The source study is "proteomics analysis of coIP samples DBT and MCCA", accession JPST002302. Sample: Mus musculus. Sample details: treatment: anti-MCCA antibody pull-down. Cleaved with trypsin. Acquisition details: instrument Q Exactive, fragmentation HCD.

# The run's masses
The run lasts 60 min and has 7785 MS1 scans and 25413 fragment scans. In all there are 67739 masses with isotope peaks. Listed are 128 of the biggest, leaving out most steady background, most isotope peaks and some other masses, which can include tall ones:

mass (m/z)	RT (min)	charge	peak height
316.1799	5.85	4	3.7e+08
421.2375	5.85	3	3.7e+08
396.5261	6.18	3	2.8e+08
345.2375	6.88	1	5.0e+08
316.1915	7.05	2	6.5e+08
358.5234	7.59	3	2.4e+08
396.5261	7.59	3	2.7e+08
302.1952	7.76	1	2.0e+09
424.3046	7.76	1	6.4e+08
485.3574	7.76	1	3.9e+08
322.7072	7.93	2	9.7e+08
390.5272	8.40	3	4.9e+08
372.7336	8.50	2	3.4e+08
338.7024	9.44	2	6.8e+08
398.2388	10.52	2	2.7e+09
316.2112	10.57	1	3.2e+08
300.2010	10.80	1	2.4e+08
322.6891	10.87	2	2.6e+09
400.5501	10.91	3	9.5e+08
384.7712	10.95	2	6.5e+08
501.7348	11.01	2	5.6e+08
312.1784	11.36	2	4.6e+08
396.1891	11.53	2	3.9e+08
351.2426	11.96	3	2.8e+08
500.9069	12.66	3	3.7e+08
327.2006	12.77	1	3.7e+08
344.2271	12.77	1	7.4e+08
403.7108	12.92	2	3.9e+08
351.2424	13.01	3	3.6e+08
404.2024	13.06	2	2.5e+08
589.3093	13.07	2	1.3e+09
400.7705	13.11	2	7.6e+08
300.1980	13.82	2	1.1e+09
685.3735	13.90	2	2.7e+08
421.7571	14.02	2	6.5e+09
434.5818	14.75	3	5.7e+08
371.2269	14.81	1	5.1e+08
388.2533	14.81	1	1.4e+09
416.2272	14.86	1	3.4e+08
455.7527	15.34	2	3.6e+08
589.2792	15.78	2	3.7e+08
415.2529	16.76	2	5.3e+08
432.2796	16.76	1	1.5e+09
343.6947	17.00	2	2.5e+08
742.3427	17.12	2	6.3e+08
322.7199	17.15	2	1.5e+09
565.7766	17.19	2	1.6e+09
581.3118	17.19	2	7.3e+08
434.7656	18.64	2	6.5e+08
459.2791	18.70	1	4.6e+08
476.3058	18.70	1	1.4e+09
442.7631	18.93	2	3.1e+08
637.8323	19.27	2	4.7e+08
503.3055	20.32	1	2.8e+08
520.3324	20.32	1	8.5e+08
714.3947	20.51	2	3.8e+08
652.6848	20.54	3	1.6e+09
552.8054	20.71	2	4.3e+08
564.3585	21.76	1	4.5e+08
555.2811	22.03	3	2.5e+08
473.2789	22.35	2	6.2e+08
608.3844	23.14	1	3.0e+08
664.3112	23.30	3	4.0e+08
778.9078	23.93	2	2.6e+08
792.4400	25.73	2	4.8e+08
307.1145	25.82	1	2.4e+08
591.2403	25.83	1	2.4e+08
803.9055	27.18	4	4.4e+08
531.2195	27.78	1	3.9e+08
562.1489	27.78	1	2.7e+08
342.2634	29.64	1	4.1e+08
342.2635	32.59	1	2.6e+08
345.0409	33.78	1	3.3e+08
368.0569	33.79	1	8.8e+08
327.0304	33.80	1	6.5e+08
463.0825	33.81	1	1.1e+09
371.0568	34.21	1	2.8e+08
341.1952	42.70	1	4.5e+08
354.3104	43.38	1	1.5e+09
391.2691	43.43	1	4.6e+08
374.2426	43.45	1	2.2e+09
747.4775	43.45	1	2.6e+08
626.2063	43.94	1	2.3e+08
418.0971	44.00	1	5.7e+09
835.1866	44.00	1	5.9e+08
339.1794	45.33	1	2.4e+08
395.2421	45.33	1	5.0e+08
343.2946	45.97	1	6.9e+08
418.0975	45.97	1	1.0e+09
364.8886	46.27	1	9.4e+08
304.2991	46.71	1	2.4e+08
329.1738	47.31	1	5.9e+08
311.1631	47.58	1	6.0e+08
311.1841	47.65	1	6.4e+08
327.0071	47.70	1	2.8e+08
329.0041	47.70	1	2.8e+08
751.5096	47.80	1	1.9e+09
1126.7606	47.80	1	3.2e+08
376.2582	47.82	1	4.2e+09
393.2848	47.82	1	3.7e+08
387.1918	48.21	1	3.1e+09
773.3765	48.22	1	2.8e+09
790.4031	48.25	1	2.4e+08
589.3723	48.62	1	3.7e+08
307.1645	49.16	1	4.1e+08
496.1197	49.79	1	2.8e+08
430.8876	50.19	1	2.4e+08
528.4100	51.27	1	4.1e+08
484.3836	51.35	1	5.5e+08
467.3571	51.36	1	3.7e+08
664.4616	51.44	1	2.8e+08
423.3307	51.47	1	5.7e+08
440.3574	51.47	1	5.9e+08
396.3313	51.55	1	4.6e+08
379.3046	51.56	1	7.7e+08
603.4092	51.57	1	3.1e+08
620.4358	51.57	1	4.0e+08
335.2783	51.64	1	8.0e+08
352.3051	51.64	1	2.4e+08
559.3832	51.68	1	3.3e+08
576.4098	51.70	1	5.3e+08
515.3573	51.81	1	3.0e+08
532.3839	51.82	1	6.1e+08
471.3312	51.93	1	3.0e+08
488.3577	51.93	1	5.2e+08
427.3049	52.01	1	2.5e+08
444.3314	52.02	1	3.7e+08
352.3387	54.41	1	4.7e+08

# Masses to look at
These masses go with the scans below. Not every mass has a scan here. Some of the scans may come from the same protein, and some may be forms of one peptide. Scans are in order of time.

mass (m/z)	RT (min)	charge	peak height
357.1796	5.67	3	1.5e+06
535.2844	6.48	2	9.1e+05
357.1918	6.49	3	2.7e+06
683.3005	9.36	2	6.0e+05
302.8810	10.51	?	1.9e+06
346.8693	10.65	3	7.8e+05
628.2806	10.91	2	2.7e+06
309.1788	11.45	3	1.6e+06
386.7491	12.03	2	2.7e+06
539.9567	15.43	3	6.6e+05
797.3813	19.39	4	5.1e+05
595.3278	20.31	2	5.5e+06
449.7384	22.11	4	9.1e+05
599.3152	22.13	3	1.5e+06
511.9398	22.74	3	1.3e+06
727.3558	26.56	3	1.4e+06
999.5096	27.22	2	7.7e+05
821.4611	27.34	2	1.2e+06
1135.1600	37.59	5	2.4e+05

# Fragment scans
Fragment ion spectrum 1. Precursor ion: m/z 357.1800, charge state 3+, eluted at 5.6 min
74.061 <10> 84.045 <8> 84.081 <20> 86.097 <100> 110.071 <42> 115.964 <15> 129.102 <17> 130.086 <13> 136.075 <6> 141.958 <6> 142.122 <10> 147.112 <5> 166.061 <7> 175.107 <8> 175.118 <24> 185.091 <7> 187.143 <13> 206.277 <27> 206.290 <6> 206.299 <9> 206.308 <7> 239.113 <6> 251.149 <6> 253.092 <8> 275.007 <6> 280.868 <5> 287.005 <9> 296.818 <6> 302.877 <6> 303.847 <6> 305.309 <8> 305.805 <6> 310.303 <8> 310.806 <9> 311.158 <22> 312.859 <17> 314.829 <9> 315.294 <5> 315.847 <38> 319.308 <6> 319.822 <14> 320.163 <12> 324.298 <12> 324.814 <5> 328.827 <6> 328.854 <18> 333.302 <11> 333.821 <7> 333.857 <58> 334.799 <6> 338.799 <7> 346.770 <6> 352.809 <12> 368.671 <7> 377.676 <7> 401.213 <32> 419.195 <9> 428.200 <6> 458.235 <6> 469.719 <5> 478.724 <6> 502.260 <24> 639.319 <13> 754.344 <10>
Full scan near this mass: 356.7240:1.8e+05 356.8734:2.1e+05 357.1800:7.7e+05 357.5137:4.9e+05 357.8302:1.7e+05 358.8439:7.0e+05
Top hit: LTTDHTPER
Confidence: 99%
Ions assigned:
* 86.097 = imm. L/I
* 110.071 = imm. H
* 401.213 = y_3
* 502.260 = y_4
* 175.118 = y_1
* 311.158 = y_5-H2O 2+
* 639.319 = y_5
* 187.143 = a_2
* 320.163 = y_5 2+
* 74.061 = imm. T
* 754.344 = y_6
* 419.195 = y_7-H2O 2+
* 84.045 = imm. E-H2O
* 368.671 = y_6-H2O 2+
* 377.676 = y_6 2+
* 428.200 = y_7 2+
* 478.724 = y_8 2+
* 469.719 = y_8-H2O 2+

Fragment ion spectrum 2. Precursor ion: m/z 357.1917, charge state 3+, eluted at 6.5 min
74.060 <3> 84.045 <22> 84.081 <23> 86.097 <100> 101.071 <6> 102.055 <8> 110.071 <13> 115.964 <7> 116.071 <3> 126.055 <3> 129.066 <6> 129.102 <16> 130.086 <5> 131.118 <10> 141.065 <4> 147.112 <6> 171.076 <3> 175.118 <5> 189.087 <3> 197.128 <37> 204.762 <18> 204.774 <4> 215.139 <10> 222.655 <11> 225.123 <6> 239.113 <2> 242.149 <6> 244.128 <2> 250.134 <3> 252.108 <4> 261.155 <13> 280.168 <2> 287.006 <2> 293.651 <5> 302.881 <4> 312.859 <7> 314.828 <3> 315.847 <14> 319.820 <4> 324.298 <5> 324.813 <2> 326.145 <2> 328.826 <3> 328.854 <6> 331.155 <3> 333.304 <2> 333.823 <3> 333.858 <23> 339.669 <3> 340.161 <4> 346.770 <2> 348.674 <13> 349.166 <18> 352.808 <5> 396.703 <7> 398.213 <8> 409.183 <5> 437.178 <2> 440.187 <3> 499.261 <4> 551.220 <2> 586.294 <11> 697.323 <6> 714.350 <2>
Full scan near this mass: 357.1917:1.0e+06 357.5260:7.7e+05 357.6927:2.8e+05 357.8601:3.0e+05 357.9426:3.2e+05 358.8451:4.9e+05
Top hit: ELLQSTHNK
Confidence: 99%
Ions assigned:
* 86.097 = imm. L/I
* 84.081 = imm. K-NH3
* 84.045 = imm. E-H2O
* 349.166 = y_6-NH3 2+
* 129.102 = y_1-H2O
* 348.674 = y_6-H2O 2+
* 261.155 = y_2
* 110.071 = imm. H
* 586.294 = y_5
* 215.139 = a_2
* 102.055 = a_1
* 398.213 = y_3
* 101.071 = imm. Q
* 225.123 = b_2-H2O
* 147.112 = y_1
* 697.323 = y_6-NH3
* 242.149 = internal LQ
* 130.086 = y_1-NH3
* 293.651 = y_5 2+
* 499.261 = y_4
* 252.108 = internal HN
* 189.087 = internal ST
* 440.187 = internal STHN
* 74.060 = y_1 2+
* 250.134 = y_4 2+
* 171.076 = internal ST-H2O
* 239.113 = internal TH
* 326.145 = internal STH
* 714.350 = y_6
* 244.128 = y_2-NH3

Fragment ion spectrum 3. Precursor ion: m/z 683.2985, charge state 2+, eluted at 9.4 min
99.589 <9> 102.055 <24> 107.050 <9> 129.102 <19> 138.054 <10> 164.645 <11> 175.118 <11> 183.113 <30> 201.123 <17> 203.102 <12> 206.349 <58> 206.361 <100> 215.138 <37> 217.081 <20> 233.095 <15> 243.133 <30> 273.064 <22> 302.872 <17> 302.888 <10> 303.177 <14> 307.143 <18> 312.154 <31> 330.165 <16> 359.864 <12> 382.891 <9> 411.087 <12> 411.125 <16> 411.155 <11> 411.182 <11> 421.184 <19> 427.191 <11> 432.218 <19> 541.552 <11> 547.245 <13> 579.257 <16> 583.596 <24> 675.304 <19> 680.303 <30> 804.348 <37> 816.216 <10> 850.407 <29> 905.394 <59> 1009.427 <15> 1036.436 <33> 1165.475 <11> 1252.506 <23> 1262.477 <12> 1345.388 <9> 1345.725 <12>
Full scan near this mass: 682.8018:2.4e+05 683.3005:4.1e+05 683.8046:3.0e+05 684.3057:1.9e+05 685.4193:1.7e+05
Top hit: LSEMTEQDQ[Deamidated]QR
Confidence: 90%
Other possibilities: LSEMTEQDQQ[Deamidated]R (prob. 5%)
Ions assigned (top candidate):
* 905.394 = y_7
* 804.348 = y_6
* 1036.436 = y_8
* 312.154 = b_3-H2O
* 183.113 = b_2-H2O
* 102.055 = imm. E
* 1252.506 = y_10
* 675.304 = y_5
* 432.218 = y_3
* 201.123 = b_2
* 330.165 = b_3
* 303.177 = y_2
* 547.245 = y_4
* 1165.475 = y_9
* 175.118 = y_1

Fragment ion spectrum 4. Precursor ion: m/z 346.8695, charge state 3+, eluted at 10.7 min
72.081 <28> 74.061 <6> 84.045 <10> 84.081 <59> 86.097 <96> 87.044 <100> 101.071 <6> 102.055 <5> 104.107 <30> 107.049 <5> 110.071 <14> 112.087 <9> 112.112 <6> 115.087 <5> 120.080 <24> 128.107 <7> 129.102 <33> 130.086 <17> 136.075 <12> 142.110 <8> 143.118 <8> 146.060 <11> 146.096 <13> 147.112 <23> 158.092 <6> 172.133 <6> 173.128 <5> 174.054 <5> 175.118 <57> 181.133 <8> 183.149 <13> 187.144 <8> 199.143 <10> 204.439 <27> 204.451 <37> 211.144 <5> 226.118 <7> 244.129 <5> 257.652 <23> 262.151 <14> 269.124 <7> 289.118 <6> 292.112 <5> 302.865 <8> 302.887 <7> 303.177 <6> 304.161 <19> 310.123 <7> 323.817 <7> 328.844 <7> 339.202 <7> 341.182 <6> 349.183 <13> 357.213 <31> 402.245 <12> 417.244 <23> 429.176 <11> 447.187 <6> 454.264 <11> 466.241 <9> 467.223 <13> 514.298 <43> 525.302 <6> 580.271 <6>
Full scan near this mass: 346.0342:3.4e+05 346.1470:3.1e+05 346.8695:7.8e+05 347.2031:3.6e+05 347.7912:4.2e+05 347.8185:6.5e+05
Top hit: KDLPAPIER
Confidence: 99%
Ions assigned:
* 86.097 = imm. L/I
* 84.081 = imm. K-NH3
* 175.118 = y_1
* 514.298 = y_4
* 357.213 = b_3
* 257.652 = y_4 2+
* 417.244 = y_3
* 304.161 = y_2
* 454.264 = b_4
* 84.045 = imm. E-H2O
* 112.087 = imm. R-NH3
* 339.202 = b_3-H2O
* 226.118 = b_2-H2O
* 158.092 = y_1-NH3
* 525.302 = b_5
* 244.129 = b_2
* 102.055 = imm. E

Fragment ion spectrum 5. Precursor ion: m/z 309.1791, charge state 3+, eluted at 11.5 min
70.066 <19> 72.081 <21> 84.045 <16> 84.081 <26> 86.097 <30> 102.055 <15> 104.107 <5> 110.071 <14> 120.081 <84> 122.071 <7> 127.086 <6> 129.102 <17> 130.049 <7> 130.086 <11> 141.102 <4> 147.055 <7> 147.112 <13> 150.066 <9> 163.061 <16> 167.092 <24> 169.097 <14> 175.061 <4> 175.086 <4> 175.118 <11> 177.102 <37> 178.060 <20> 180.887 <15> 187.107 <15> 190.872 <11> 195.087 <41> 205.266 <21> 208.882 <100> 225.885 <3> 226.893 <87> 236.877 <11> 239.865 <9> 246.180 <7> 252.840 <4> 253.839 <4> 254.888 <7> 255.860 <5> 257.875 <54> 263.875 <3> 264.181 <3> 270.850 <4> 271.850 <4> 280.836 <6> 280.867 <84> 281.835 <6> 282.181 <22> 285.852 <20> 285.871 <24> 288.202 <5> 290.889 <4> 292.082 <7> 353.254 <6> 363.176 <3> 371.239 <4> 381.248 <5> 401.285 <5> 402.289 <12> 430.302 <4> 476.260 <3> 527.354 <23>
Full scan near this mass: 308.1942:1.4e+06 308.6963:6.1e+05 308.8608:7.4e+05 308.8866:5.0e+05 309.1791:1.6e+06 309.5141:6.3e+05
Top hit: GFGHPALVK
Confidence: 98%
Ions assigned:
* 120.081 = imm. F
* 177.102 = a_2
* 86.097 = imm. L/I
* 84.081 = imm. K-NH3
* 527.354 = y_5
* 282.181 = internal PAL
* 72.081 = imm. V
* 70.066 = imm. P
* 129.102 = y_1-H2O
* 110.071 = imm. H
* 147.112 = y_1
* 130.086 = y_1-NH3
* 246.180 = y_2
* 381.248 = internal PALV
* 430.302 = y_4
* 363.176 = internal GHPA
* 264.181 = y_5 2+

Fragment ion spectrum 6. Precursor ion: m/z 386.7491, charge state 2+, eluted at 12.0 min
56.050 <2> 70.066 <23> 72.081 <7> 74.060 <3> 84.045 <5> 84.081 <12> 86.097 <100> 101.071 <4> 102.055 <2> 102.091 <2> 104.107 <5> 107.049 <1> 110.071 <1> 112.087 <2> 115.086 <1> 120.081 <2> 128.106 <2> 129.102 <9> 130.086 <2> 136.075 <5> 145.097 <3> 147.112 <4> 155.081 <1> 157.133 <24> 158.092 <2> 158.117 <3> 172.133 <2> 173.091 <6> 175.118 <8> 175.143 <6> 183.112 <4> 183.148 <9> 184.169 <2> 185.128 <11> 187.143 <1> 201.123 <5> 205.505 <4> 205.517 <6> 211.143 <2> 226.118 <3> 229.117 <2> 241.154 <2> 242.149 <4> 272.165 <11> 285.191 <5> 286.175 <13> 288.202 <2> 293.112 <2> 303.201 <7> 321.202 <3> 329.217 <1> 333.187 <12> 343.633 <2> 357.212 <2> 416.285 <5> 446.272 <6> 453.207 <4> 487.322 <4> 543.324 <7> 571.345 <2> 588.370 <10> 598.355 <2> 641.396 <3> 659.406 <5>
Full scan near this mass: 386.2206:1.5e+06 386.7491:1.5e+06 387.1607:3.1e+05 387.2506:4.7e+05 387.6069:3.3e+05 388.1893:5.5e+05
Top hit: LATQVIK
Confidence: 90%
Ions assigned:
* 86.097 = imm. L/I
* 157.133 = a_2
* 286.175 = b_3
* 84.081 = imm. K-NH3
* 185.128 = b_2
* 588.370 = y_5
* 129.102 = y_1-H2O
* 72.081 = imm. V
* 173.091 = internal AT
* 84.045 = imm. Q-NH3
* 659.406 = y_6
* 101.071 = imm. Q
* 147.112 = y_1
* 487.322 = y_4
* 74.060 = imm. T
* 641.396 = y_6-H2O
* 145.097 = internal AT-CO
* 321.202 = y_6-H2O 2+
* 130.086 = y_1-NH3
* 571.345 = y_5-NH3
* 155.081 = internal AT-H2O

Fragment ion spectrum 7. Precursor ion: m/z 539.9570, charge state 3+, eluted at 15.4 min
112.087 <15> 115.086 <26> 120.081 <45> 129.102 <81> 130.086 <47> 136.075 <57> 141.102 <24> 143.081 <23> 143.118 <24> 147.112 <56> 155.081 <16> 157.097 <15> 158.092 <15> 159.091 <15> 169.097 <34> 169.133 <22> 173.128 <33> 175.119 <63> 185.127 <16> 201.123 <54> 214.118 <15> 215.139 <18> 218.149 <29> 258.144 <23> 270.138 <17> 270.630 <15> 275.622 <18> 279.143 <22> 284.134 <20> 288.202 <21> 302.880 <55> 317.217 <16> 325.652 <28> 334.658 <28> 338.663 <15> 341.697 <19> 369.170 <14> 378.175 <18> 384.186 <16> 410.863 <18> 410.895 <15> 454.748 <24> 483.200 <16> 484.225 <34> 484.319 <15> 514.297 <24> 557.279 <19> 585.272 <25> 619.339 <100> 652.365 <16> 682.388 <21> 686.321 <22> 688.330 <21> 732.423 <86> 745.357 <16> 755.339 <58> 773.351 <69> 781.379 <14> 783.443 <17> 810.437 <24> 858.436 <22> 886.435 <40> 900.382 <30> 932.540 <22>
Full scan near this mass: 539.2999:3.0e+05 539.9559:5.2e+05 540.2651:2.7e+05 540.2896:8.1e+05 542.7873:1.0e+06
Top hit: [Acetyl]-RGNNTTSLLSQSVAK
Confidence: 75%
Ions assigned:
* 619.339 = y_6
* 732.423 = y_7
* 129.102 = y_1-H2O
* 773.351 = b_7
* 755.339 = b_7-H2O
* 147.112 = y_1
* 201.123 = y_2-NH3
* 130.086 = y_1-NH3
* 886.435 = b_8
* 484.225 = b_4
* 218.149 = y_2
* 334.658 = b_6-H2O 2+
* 585.272 = b_5
* 514.297 = y_5-H2O
* 258.144 = y_5-NH3 2+
* 858.436 = a_8
* 686.321 = b_6
* 932.540 = y_9
* 284.134 = b_5-H2O 2+
* 557.279 = a_5
* 378.175 = b_7-H2O 2+
* 317.217 = y_3
* 745.357 = a_7
* 112.087 = imm. R-NH3

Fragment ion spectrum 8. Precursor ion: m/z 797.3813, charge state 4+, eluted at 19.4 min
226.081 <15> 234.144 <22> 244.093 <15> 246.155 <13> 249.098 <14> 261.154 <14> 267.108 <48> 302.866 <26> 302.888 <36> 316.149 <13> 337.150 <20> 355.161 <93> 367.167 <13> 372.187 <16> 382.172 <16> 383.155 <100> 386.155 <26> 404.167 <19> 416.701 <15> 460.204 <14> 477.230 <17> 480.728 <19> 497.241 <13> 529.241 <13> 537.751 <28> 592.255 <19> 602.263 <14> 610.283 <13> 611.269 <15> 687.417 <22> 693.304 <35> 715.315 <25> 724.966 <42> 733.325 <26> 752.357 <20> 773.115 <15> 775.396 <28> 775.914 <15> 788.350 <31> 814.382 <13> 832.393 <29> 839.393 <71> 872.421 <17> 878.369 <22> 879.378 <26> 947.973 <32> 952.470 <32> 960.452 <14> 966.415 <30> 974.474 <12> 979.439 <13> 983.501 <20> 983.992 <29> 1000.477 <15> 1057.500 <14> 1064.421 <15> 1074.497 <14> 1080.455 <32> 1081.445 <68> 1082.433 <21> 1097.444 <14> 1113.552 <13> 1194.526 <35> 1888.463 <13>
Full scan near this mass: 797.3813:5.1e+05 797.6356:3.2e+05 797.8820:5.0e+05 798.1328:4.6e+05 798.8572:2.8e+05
Top hit: EHHLSEVQNM[Oxidation]ASEEKLEQVLSSM[Oxidation]KENK
Confidence: 90%
Ions assigned:
* 839.393 = y_7
* 267.108 = b_2
* 947.973 = y_16 2+
* 952.470 = y_8
* 832.393 = b_7
* 775.396 = y_7-CH4SO
* 537.751 = b_9 2+
* 386.155 = b_3-H2O
* 733.325 = b_6
* 715.315 = b_6-H2O
* 983.501 = y_17 2+
* 752.357 = y_6
* 404.167 = b_3
* 480.728 = b_8 2+
* 372.187 = y_3-H2O
* 416.701 = b_7 2+
* 611.269 = b_10 2+
* 602.263 = b_10-H2O 2+
* 960.452 = b_8
* 261.154 = y_2
* 1074.497 = b_9
* 249.098 = b_2-H2O
* 316.149 = internal SEV
* 367.167 = b_6 2+
* 529.241 = b_9-NH3 2+
* 814.382 = b_7-H2O

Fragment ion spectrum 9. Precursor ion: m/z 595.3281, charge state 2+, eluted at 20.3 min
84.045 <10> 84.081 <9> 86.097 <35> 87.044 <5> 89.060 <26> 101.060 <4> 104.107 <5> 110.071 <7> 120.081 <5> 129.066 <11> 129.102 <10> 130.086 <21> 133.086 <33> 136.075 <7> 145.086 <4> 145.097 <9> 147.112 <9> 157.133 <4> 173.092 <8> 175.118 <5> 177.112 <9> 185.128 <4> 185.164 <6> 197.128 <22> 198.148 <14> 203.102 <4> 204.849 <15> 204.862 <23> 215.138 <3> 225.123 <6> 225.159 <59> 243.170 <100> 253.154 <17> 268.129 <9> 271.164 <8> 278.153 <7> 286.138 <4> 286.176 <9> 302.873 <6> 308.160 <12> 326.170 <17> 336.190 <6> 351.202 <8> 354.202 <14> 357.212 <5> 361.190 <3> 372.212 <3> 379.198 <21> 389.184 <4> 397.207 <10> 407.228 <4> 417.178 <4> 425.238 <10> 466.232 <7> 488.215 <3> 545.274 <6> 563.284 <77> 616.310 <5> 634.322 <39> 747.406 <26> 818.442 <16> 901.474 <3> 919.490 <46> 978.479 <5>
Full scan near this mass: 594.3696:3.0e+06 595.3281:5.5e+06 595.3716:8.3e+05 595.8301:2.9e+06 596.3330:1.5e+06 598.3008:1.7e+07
Top hit: EIVTLAPSTMK
Confidence: 98%
Ions assigned:
* 563.284 = y_5
* 634.322 = y_6
* 86.097 = imm. L/I
* 747.406 = y_7
* 130.086 = y_1-NH3
* 379.198 = y_3
* 84.045 = imm. E-H2O
* 425.238 = b_4-H2O
* 129.102 = y_1-H2O
* 147.112 = y_1
* 84.081 = imm. K-NH3
* 286.176 = internal TLA
* 268.129 = internal PST-H2O
* 278.153 = y_2
* 466.232 = y_4
* 545.274 = y_5-H2O
* 225.123 = b_2-H2O
* 616.310 = y_6-H2O
* 417.178 = internal PSTM
* 286.138 = internal PST
* 215.138 = a_2
* 361.190 = y_3-H2O

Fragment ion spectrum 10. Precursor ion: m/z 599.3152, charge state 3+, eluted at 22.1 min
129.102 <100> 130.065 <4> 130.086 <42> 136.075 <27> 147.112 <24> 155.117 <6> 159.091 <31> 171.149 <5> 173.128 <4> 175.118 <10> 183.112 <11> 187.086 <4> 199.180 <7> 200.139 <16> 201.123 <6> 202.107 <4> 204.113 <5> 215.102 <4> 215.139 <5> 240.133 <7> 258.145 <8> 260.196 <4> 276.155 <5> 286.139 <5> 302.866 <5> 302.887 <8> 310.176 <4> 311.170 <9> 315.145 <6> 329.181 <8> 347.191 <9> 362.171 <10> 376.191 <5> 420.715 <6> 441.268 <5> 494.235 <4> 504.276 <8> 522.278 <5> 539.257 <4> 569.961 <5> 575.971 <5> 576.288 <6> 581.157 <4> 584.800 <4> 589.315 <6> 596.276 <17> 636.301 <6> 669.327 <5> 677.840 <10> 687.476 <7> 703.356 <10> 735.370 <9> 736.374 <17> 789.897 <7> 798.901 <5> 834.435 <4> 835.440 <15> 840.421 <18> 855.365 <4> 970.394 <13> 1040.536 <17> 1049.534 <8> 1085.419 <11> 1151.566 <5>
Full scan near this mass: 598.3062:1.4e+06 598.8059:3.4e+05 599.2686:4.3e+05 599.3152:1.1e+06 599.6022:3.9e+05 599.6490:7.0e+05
Top hit: AKELWQSIHNLEAEK
Confidence: 99%
Ions assigned:
* 129.102 = y_1-H2O
* 130.086 = y_1-NH3
* 159.091 = imm. W
* 147.112 = y_1
* 840.421 = y_7
* 1040.536 = y_9
* 200.139 = b_2
* 183.112 = b_2-NH3
* 703.356 = y_6
* 677.840 = y_11 2+
* 347.191 = y_3
* 311.170 = b_3-H2O
* 329.181 = b_3
* 258.145 = y_2-H2O
* 789.897 = y_13-H2O 2+
* 420.715 = y_7 2+
* 576.288 = y_10-NH3 2+
* 589.315 = y_5
* 798.901 = y_13 2+
* 1151.566 = y_10-NH3
* 276.155 = y_2
* 669.327 = y_11-NH3 2+
* 584.800 = y_10 2+
* 494.235 = internal HNLE

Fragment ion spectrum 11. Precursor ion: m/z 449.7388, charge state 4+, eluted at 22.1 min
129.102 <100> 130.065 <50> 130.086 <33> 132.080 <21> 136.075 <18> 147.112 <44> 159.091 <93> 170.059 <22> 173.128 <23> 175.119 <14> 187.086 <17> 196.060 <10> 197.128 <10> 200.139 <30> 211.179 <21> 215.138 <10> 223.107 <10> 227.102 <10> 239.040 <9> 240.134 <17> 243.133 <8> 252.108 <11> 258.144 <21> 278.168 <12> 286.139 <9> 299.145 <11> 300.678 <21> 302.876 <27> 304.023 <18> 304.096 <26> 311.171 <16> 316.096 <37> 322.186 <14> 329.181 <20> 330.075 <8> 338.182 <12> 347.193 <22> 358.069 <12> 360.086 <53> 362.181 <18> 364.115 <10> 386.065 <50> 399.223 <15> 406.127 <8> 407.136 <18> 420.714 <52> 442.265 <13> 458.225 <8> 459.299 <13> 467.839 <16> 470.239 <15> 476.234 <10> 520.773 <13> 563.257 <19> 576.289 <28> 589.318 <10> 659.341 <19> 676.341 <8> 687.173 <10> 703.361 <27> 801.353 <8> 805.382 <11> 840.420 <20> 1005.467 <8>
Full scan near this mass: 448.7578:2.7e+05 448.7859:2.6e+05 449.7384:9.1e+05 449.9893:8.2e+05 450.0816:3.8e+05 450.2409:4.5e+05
The same neutral mass as scan 10, in a different charge state and at about the same time. Recurring here: that scan's b_2, b_3, y_1, y_3, y_5, y_6, y_7 and y_7 2+.
Top hit: AKELWQSIHNLEAEK
Confidence: 99%
Ions assigned:
* 129.102 = y_1-H2O
* 159.091 = imm. W
* 420.714 = y_7 2+
* 147.112 = y_1
* 130.086 = y_1-NH3
* 200.139 = b_2
* 576.289 = y_10-NH3 2+
* 703.361 = y_6
* 347.193 = y_3
* 258.144 = y_2-H2O
* 840.420 = y_7
* 329.181 = b_3
* 311.171 = b_3-H2O
* 442.265 = b_4
* 520.773 = y_9 2+
* 338.182 = internal SIH
* 476.234 = y_4
* 589.318 = y_5
* 458.225 = y_4-H2O

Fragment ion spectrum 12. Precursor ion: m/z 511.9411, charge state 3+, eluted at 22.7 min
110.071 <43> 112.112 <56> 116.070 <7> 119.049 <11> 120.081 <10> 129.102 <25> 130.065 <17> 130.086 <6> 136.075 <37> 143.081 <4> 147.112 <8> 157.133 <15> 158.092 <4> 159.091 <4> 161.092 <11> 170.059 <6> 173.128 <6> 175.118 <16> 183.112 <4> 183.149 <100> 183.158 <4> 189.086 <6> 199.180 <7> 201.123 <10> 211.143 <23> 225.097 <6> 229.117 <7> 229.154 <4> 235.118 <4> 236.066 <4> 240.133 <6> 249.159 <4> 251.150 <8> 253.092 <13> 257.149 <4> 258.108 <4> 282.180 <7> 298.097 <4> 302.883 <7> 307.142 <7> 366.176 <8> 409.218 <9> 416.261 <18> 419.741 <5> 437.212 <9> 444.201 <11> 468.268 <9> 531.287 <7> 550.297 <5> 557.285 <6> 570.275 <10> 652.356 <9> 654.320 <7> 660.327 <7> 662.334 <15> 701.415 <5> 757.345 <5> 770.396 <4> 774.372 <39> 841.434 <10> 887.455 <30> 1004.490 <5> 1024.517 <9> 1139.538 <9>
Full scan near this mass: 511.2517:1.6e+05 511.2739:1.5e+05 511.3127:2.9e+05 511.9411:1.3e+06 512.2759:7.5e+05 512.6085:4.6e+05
Top hit: [Delta:H(2)C(2)]-ALAIDHLNEDQLR
Confidence: 80%
Ions assigned:
* 183.149 = a_2
* 110.071 = imm. H
* 774.372 = y_6
* 887.455 = y_7
* 211.143 = b_2
* 416.261 = y_3
* 175.118 = y_1
* 662.334 = y_11 2+
* 253.092 = internal DH
* 201.123 = internal ID-CO
* 570.275 = y_9 2+
* 1139.538 = y_9
* 1024.517 = y_8
* 437.212 = internal AIDH
* 366.176 = internal IDH
* 251.150 = internal HL
* 660.327 = y_5
* 282.180 = b_3
* 531.287 = y_4
* 229.117 = internal ID
* 225.097 = internal DH-CO
* 757.345 = y_6-NH3
* 158.092 = y_1-NH3

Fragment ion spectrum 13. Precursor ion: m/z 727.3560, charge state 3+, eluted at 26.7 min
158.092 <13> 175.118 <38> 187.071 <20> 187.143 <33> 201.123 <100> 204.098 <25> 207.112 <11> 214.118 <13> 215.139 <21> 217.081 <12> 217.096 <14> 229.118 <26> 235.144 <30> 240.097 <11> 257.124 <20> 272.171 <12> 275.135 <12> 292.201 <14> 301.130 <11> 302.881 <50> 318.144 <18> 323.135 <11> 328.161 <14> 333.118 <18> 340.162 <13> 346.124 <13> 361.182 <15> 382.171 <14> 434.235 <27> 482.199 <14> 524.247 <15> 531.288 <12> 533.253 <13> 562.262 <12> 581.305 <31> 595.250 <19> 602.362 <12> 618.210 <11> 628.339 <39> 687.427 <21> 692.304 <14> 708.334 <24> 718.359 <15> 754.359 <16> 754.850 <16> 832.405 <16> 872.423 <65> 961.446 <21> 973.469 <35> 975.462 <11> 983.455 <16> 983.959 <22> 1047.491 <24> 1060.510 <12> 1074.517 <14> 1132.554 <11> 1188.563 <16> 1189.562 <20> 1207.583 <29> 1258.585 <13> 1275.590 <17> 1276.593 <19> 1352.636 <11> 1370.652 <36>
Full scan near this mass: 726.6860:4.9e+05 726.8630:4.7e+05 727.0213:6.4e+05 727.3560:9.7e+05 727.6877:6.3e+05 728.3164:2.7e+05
Top hit: ITSEELHYFVQ[Deamidated]NHFTSAR
Confidence: 90%
Ions assigned:
* 175.118 = y_1
* 1370.652 = y_11
* 973.469 = b_8
* 187.143 = a_2
* 581.305 = y_5
* 1207.583 = y_10
* 434.235 = y_4
* 983.959 = y_16 2+ iso1
* 215.139 = b_2
* 961.446 = y_8
* 1189.562 = y_10-H2O
* 983.455 = y_16 2+
* 832.405 = y_7
* 754.359 = y_12 2+
* 718.359 = y_6
* 346.124 = internal SEE
* 158.092 = y_1-NH3
* 1060.510 = y_9
* 1352.636 = y_11-H2O

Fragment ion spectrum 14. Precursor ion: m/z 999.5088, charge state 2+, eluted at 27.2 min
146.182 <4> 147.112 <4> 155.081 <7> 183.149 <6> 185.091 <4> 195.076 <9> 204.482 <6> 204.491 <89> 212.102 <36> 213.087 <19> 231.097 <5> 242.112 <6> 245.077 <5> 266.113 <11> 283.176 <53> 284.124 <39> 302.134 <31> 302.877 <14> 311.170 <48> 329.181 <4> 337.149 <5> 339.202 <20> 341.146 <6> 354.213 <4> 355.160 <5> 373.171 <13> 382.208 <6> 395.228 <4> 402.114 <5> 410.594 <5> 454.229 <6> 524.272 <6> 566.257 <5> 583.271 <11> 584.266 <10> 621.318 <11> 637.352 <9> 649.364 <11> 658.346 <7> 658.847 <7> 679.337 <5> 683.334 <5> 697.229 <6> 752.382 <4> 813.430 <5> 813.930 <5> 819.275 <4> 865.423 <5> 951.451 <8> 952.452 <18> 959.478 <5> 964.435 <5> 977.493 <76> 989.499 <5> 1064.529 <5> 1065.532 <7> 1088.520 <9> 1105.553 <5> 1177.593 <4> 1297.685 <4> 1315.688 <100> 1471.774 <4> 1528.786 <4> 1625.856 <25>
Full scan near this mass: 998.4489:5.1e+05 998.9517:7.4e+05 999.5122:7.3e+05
Top hit: [Acetyl]-TSAAPGGVPLQPQDLEFTK
Confidence: 75%
Ions assigned:
* 1315.688 = y_11
* 977.493 = y_8
* 311.170 = internal PGGV
* 284.124 = b_3-H2O
* 212.102 = internal PGG
* 302.134 = b_3
* 1625.856 = y_15
* 339.202 = internal PLQ
* 213.087 = b_2-H2O
* 373.171 = b_4
* 583.271 = internal PQDLE
* 584.266 = b_7
* 637.352 = y_5
* 1088.520 = y_9-NH3
* 155.081 = internal PG
* 658.847 = y_11 2+ iso1
* 658.346 = y_11 2+
* 341.146 = internal PQD
* 524.272 = y_4
* 454.229 = internal PQDL
* 566.257 = b_7-H2O
* 231.097 = b_2
* 959.478 = y_8-H2O
* 679.337 = internal PLQPQD
* 683.334 = b_8
* 813.930 = y_15 2+ iso1
* 355.160 = b_4-H2O
* 813.430 = y_15 2+
* 1105.553 = y_9
* 752.382 = y_6
* 1297.685 = y_11-H2O
* 1528.786 = y_14
* 395.228 = y_3
* 147.112 = y_1
* 1471.774 = y_13

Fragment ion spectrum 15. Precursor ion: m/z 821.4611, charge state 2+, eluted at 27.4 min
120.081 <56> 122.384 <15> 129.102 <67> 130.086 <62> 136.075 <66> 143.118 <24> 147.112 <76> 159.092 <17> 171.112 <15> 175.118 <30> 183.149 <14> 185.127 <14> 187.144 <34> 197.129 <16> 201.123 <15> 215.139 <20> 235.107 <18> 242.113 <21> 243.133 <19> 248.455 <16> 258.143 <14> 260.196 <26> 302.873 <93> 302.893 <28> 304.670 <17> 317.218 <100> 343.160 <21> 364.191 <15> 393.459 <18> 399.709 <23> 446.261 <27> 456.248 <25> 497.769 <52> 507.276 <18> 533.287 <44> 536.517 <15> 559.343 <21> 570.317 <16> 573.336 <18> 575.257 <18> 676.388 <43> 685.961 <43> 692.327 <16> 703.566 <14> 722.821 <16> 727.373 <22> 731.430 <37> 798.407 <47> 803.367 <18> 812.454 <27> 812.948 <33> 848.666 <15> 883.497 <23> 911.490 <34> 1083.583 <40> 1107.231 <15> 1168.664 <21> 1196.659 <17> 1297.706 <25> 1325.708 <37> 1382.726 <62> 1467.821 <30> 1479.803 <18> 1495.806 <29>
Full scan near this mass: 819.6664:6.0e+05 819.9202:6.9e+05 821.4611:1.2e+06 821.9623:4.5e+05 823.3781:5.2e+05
Top hit: REVENVAITALEGLK
Confidence: 99%
Ions assigned:
* 317.218 = y_3
* 147.112 = y_1
* 129.102 = y_1-H2O
* 1382.726 = b_13
* 130.086 = y_1-NH3
* 497.769 = b_9-H2O 2+
* 798.407 = b_7
* 533.287 = b_10-H2O 2+
* 1083.583 = b_10
* 1325.708 = b_12
* 731.430 = y_7
* 911.490 = b_8
* 187.144 = internal IT-CO
* 812.948 = parent-NH3 2+
* 1467.821 = y_14-H2O
* 1495.806 = b_14
* 446.261 = y_4
* 812.454 = parent-H2O 2+
* 260.196 = y_2
* 456.248 = b_8 2+
* 1297.706 = a_12
* 143.118 = internal VA-CO
* 883.497 = a_8
* 399.709 = b_7 2+
* 727.373 = b_6
* 343.160 = internal VEN
* 559.343 = y_5
* 1168.664 = a_11
* 215.139 = internal IT
* 243.133 = internal LE
* 1196.659 = b_11
* 197.129 = internal IT-H2O
* 171.112 = internal VA
* 185.127 = internal AI

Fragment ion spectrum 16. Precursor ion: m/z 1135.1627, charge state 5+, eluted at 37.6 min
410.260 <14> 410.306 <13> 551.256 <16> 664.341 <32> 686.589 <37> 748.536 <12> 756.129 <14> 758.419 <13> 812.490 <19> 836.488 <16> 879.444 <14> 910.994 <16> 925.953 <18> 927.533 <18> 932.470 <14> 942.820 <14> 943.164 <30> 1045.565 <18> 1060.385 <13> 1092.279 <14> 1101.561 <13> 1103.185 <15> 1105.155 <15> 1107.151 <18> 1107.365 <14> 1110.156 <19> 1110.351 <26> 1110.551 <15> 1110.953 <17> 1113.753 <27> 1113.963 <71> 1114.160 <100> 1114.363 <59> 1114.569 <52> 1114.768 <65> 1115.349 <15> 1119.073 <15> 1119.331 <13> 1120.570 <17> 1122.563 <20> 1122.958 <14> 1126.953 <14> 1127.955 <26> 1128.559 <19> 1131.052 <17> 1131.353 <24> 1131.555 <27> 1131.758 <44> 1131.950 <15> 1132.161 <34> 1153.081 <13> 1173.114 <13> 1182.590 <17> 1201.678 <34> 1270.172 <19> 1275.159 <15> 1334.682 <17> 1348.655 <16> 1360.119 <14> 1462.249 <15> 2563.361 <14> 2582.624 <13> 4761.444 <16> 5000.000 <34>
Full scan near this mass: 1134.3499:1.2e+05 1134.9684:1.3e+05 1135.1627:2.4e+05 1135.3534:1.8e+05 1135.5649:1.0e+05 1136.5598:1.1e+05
Top hit: no peptide assigned

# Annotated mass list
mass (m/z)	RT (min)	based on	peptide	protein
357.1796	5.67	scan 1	LTTDHTPER	Ppm1k
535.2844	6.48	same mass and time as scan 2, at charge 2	ELLQSTHNK	Dap3
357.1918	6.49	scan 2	ELLQSTHNK	Dap3
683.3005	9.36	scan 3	LSEMTEQDQ[Deamidated]QR (site uncertain)	Ckmt2
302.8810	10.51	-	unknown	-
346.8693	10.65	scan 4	KDLPAPIER	Ighg2a (or a close relative)
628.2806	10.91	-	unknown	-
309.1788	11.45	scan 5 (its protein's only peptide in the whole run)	GFGHPALVK	Kyat3 (rests on one peptide)
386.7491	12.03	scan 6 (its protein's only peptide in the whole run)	LATQVIK	Vps13c (rests on one peptide)
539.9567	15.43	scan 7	[Acetyl]-RGNNTTSLLSQSVAK (uncertain)	Uqcrc2, if the peptide is right
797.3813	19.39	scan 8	EHHLSEVQNM[Oxidation]ASEEKLEQVLSSM[Oxidation]KENK	Idh3b
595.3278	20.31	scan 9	EIVTLAPSTMK	Actbl2
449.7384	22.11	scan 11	AKELWQSIHNLEAEK	Tnnt2
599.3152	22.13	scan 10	AKELWQSIHNLEAEK	Tnnt2
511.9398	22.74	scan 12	[Delta:H(2)C(2)]-ALAIDHLNEDQLR (uncertain)	Tnnt2, if the peptide is right
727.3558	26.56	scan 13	ITSEELHYFVQ[Deamidated]NHFTSAR	Uqcrc2
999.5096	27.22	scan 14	[Acetyl]-TSAAPGGVPLQPQDLEFTK (uncertain)	Uqcrc2, if the peptide is right
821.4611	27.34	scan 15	REVENVAITALEGLK	Ckmt2
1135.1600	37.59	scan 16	unknown	-

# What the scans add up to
- Scans 3 and 15: 2 peptides of Creatine kinase S-type, mitochondrial (Ckmt2, Q6P8J7). These scans cover residues 186-200 and 210-220 of its 419 residues.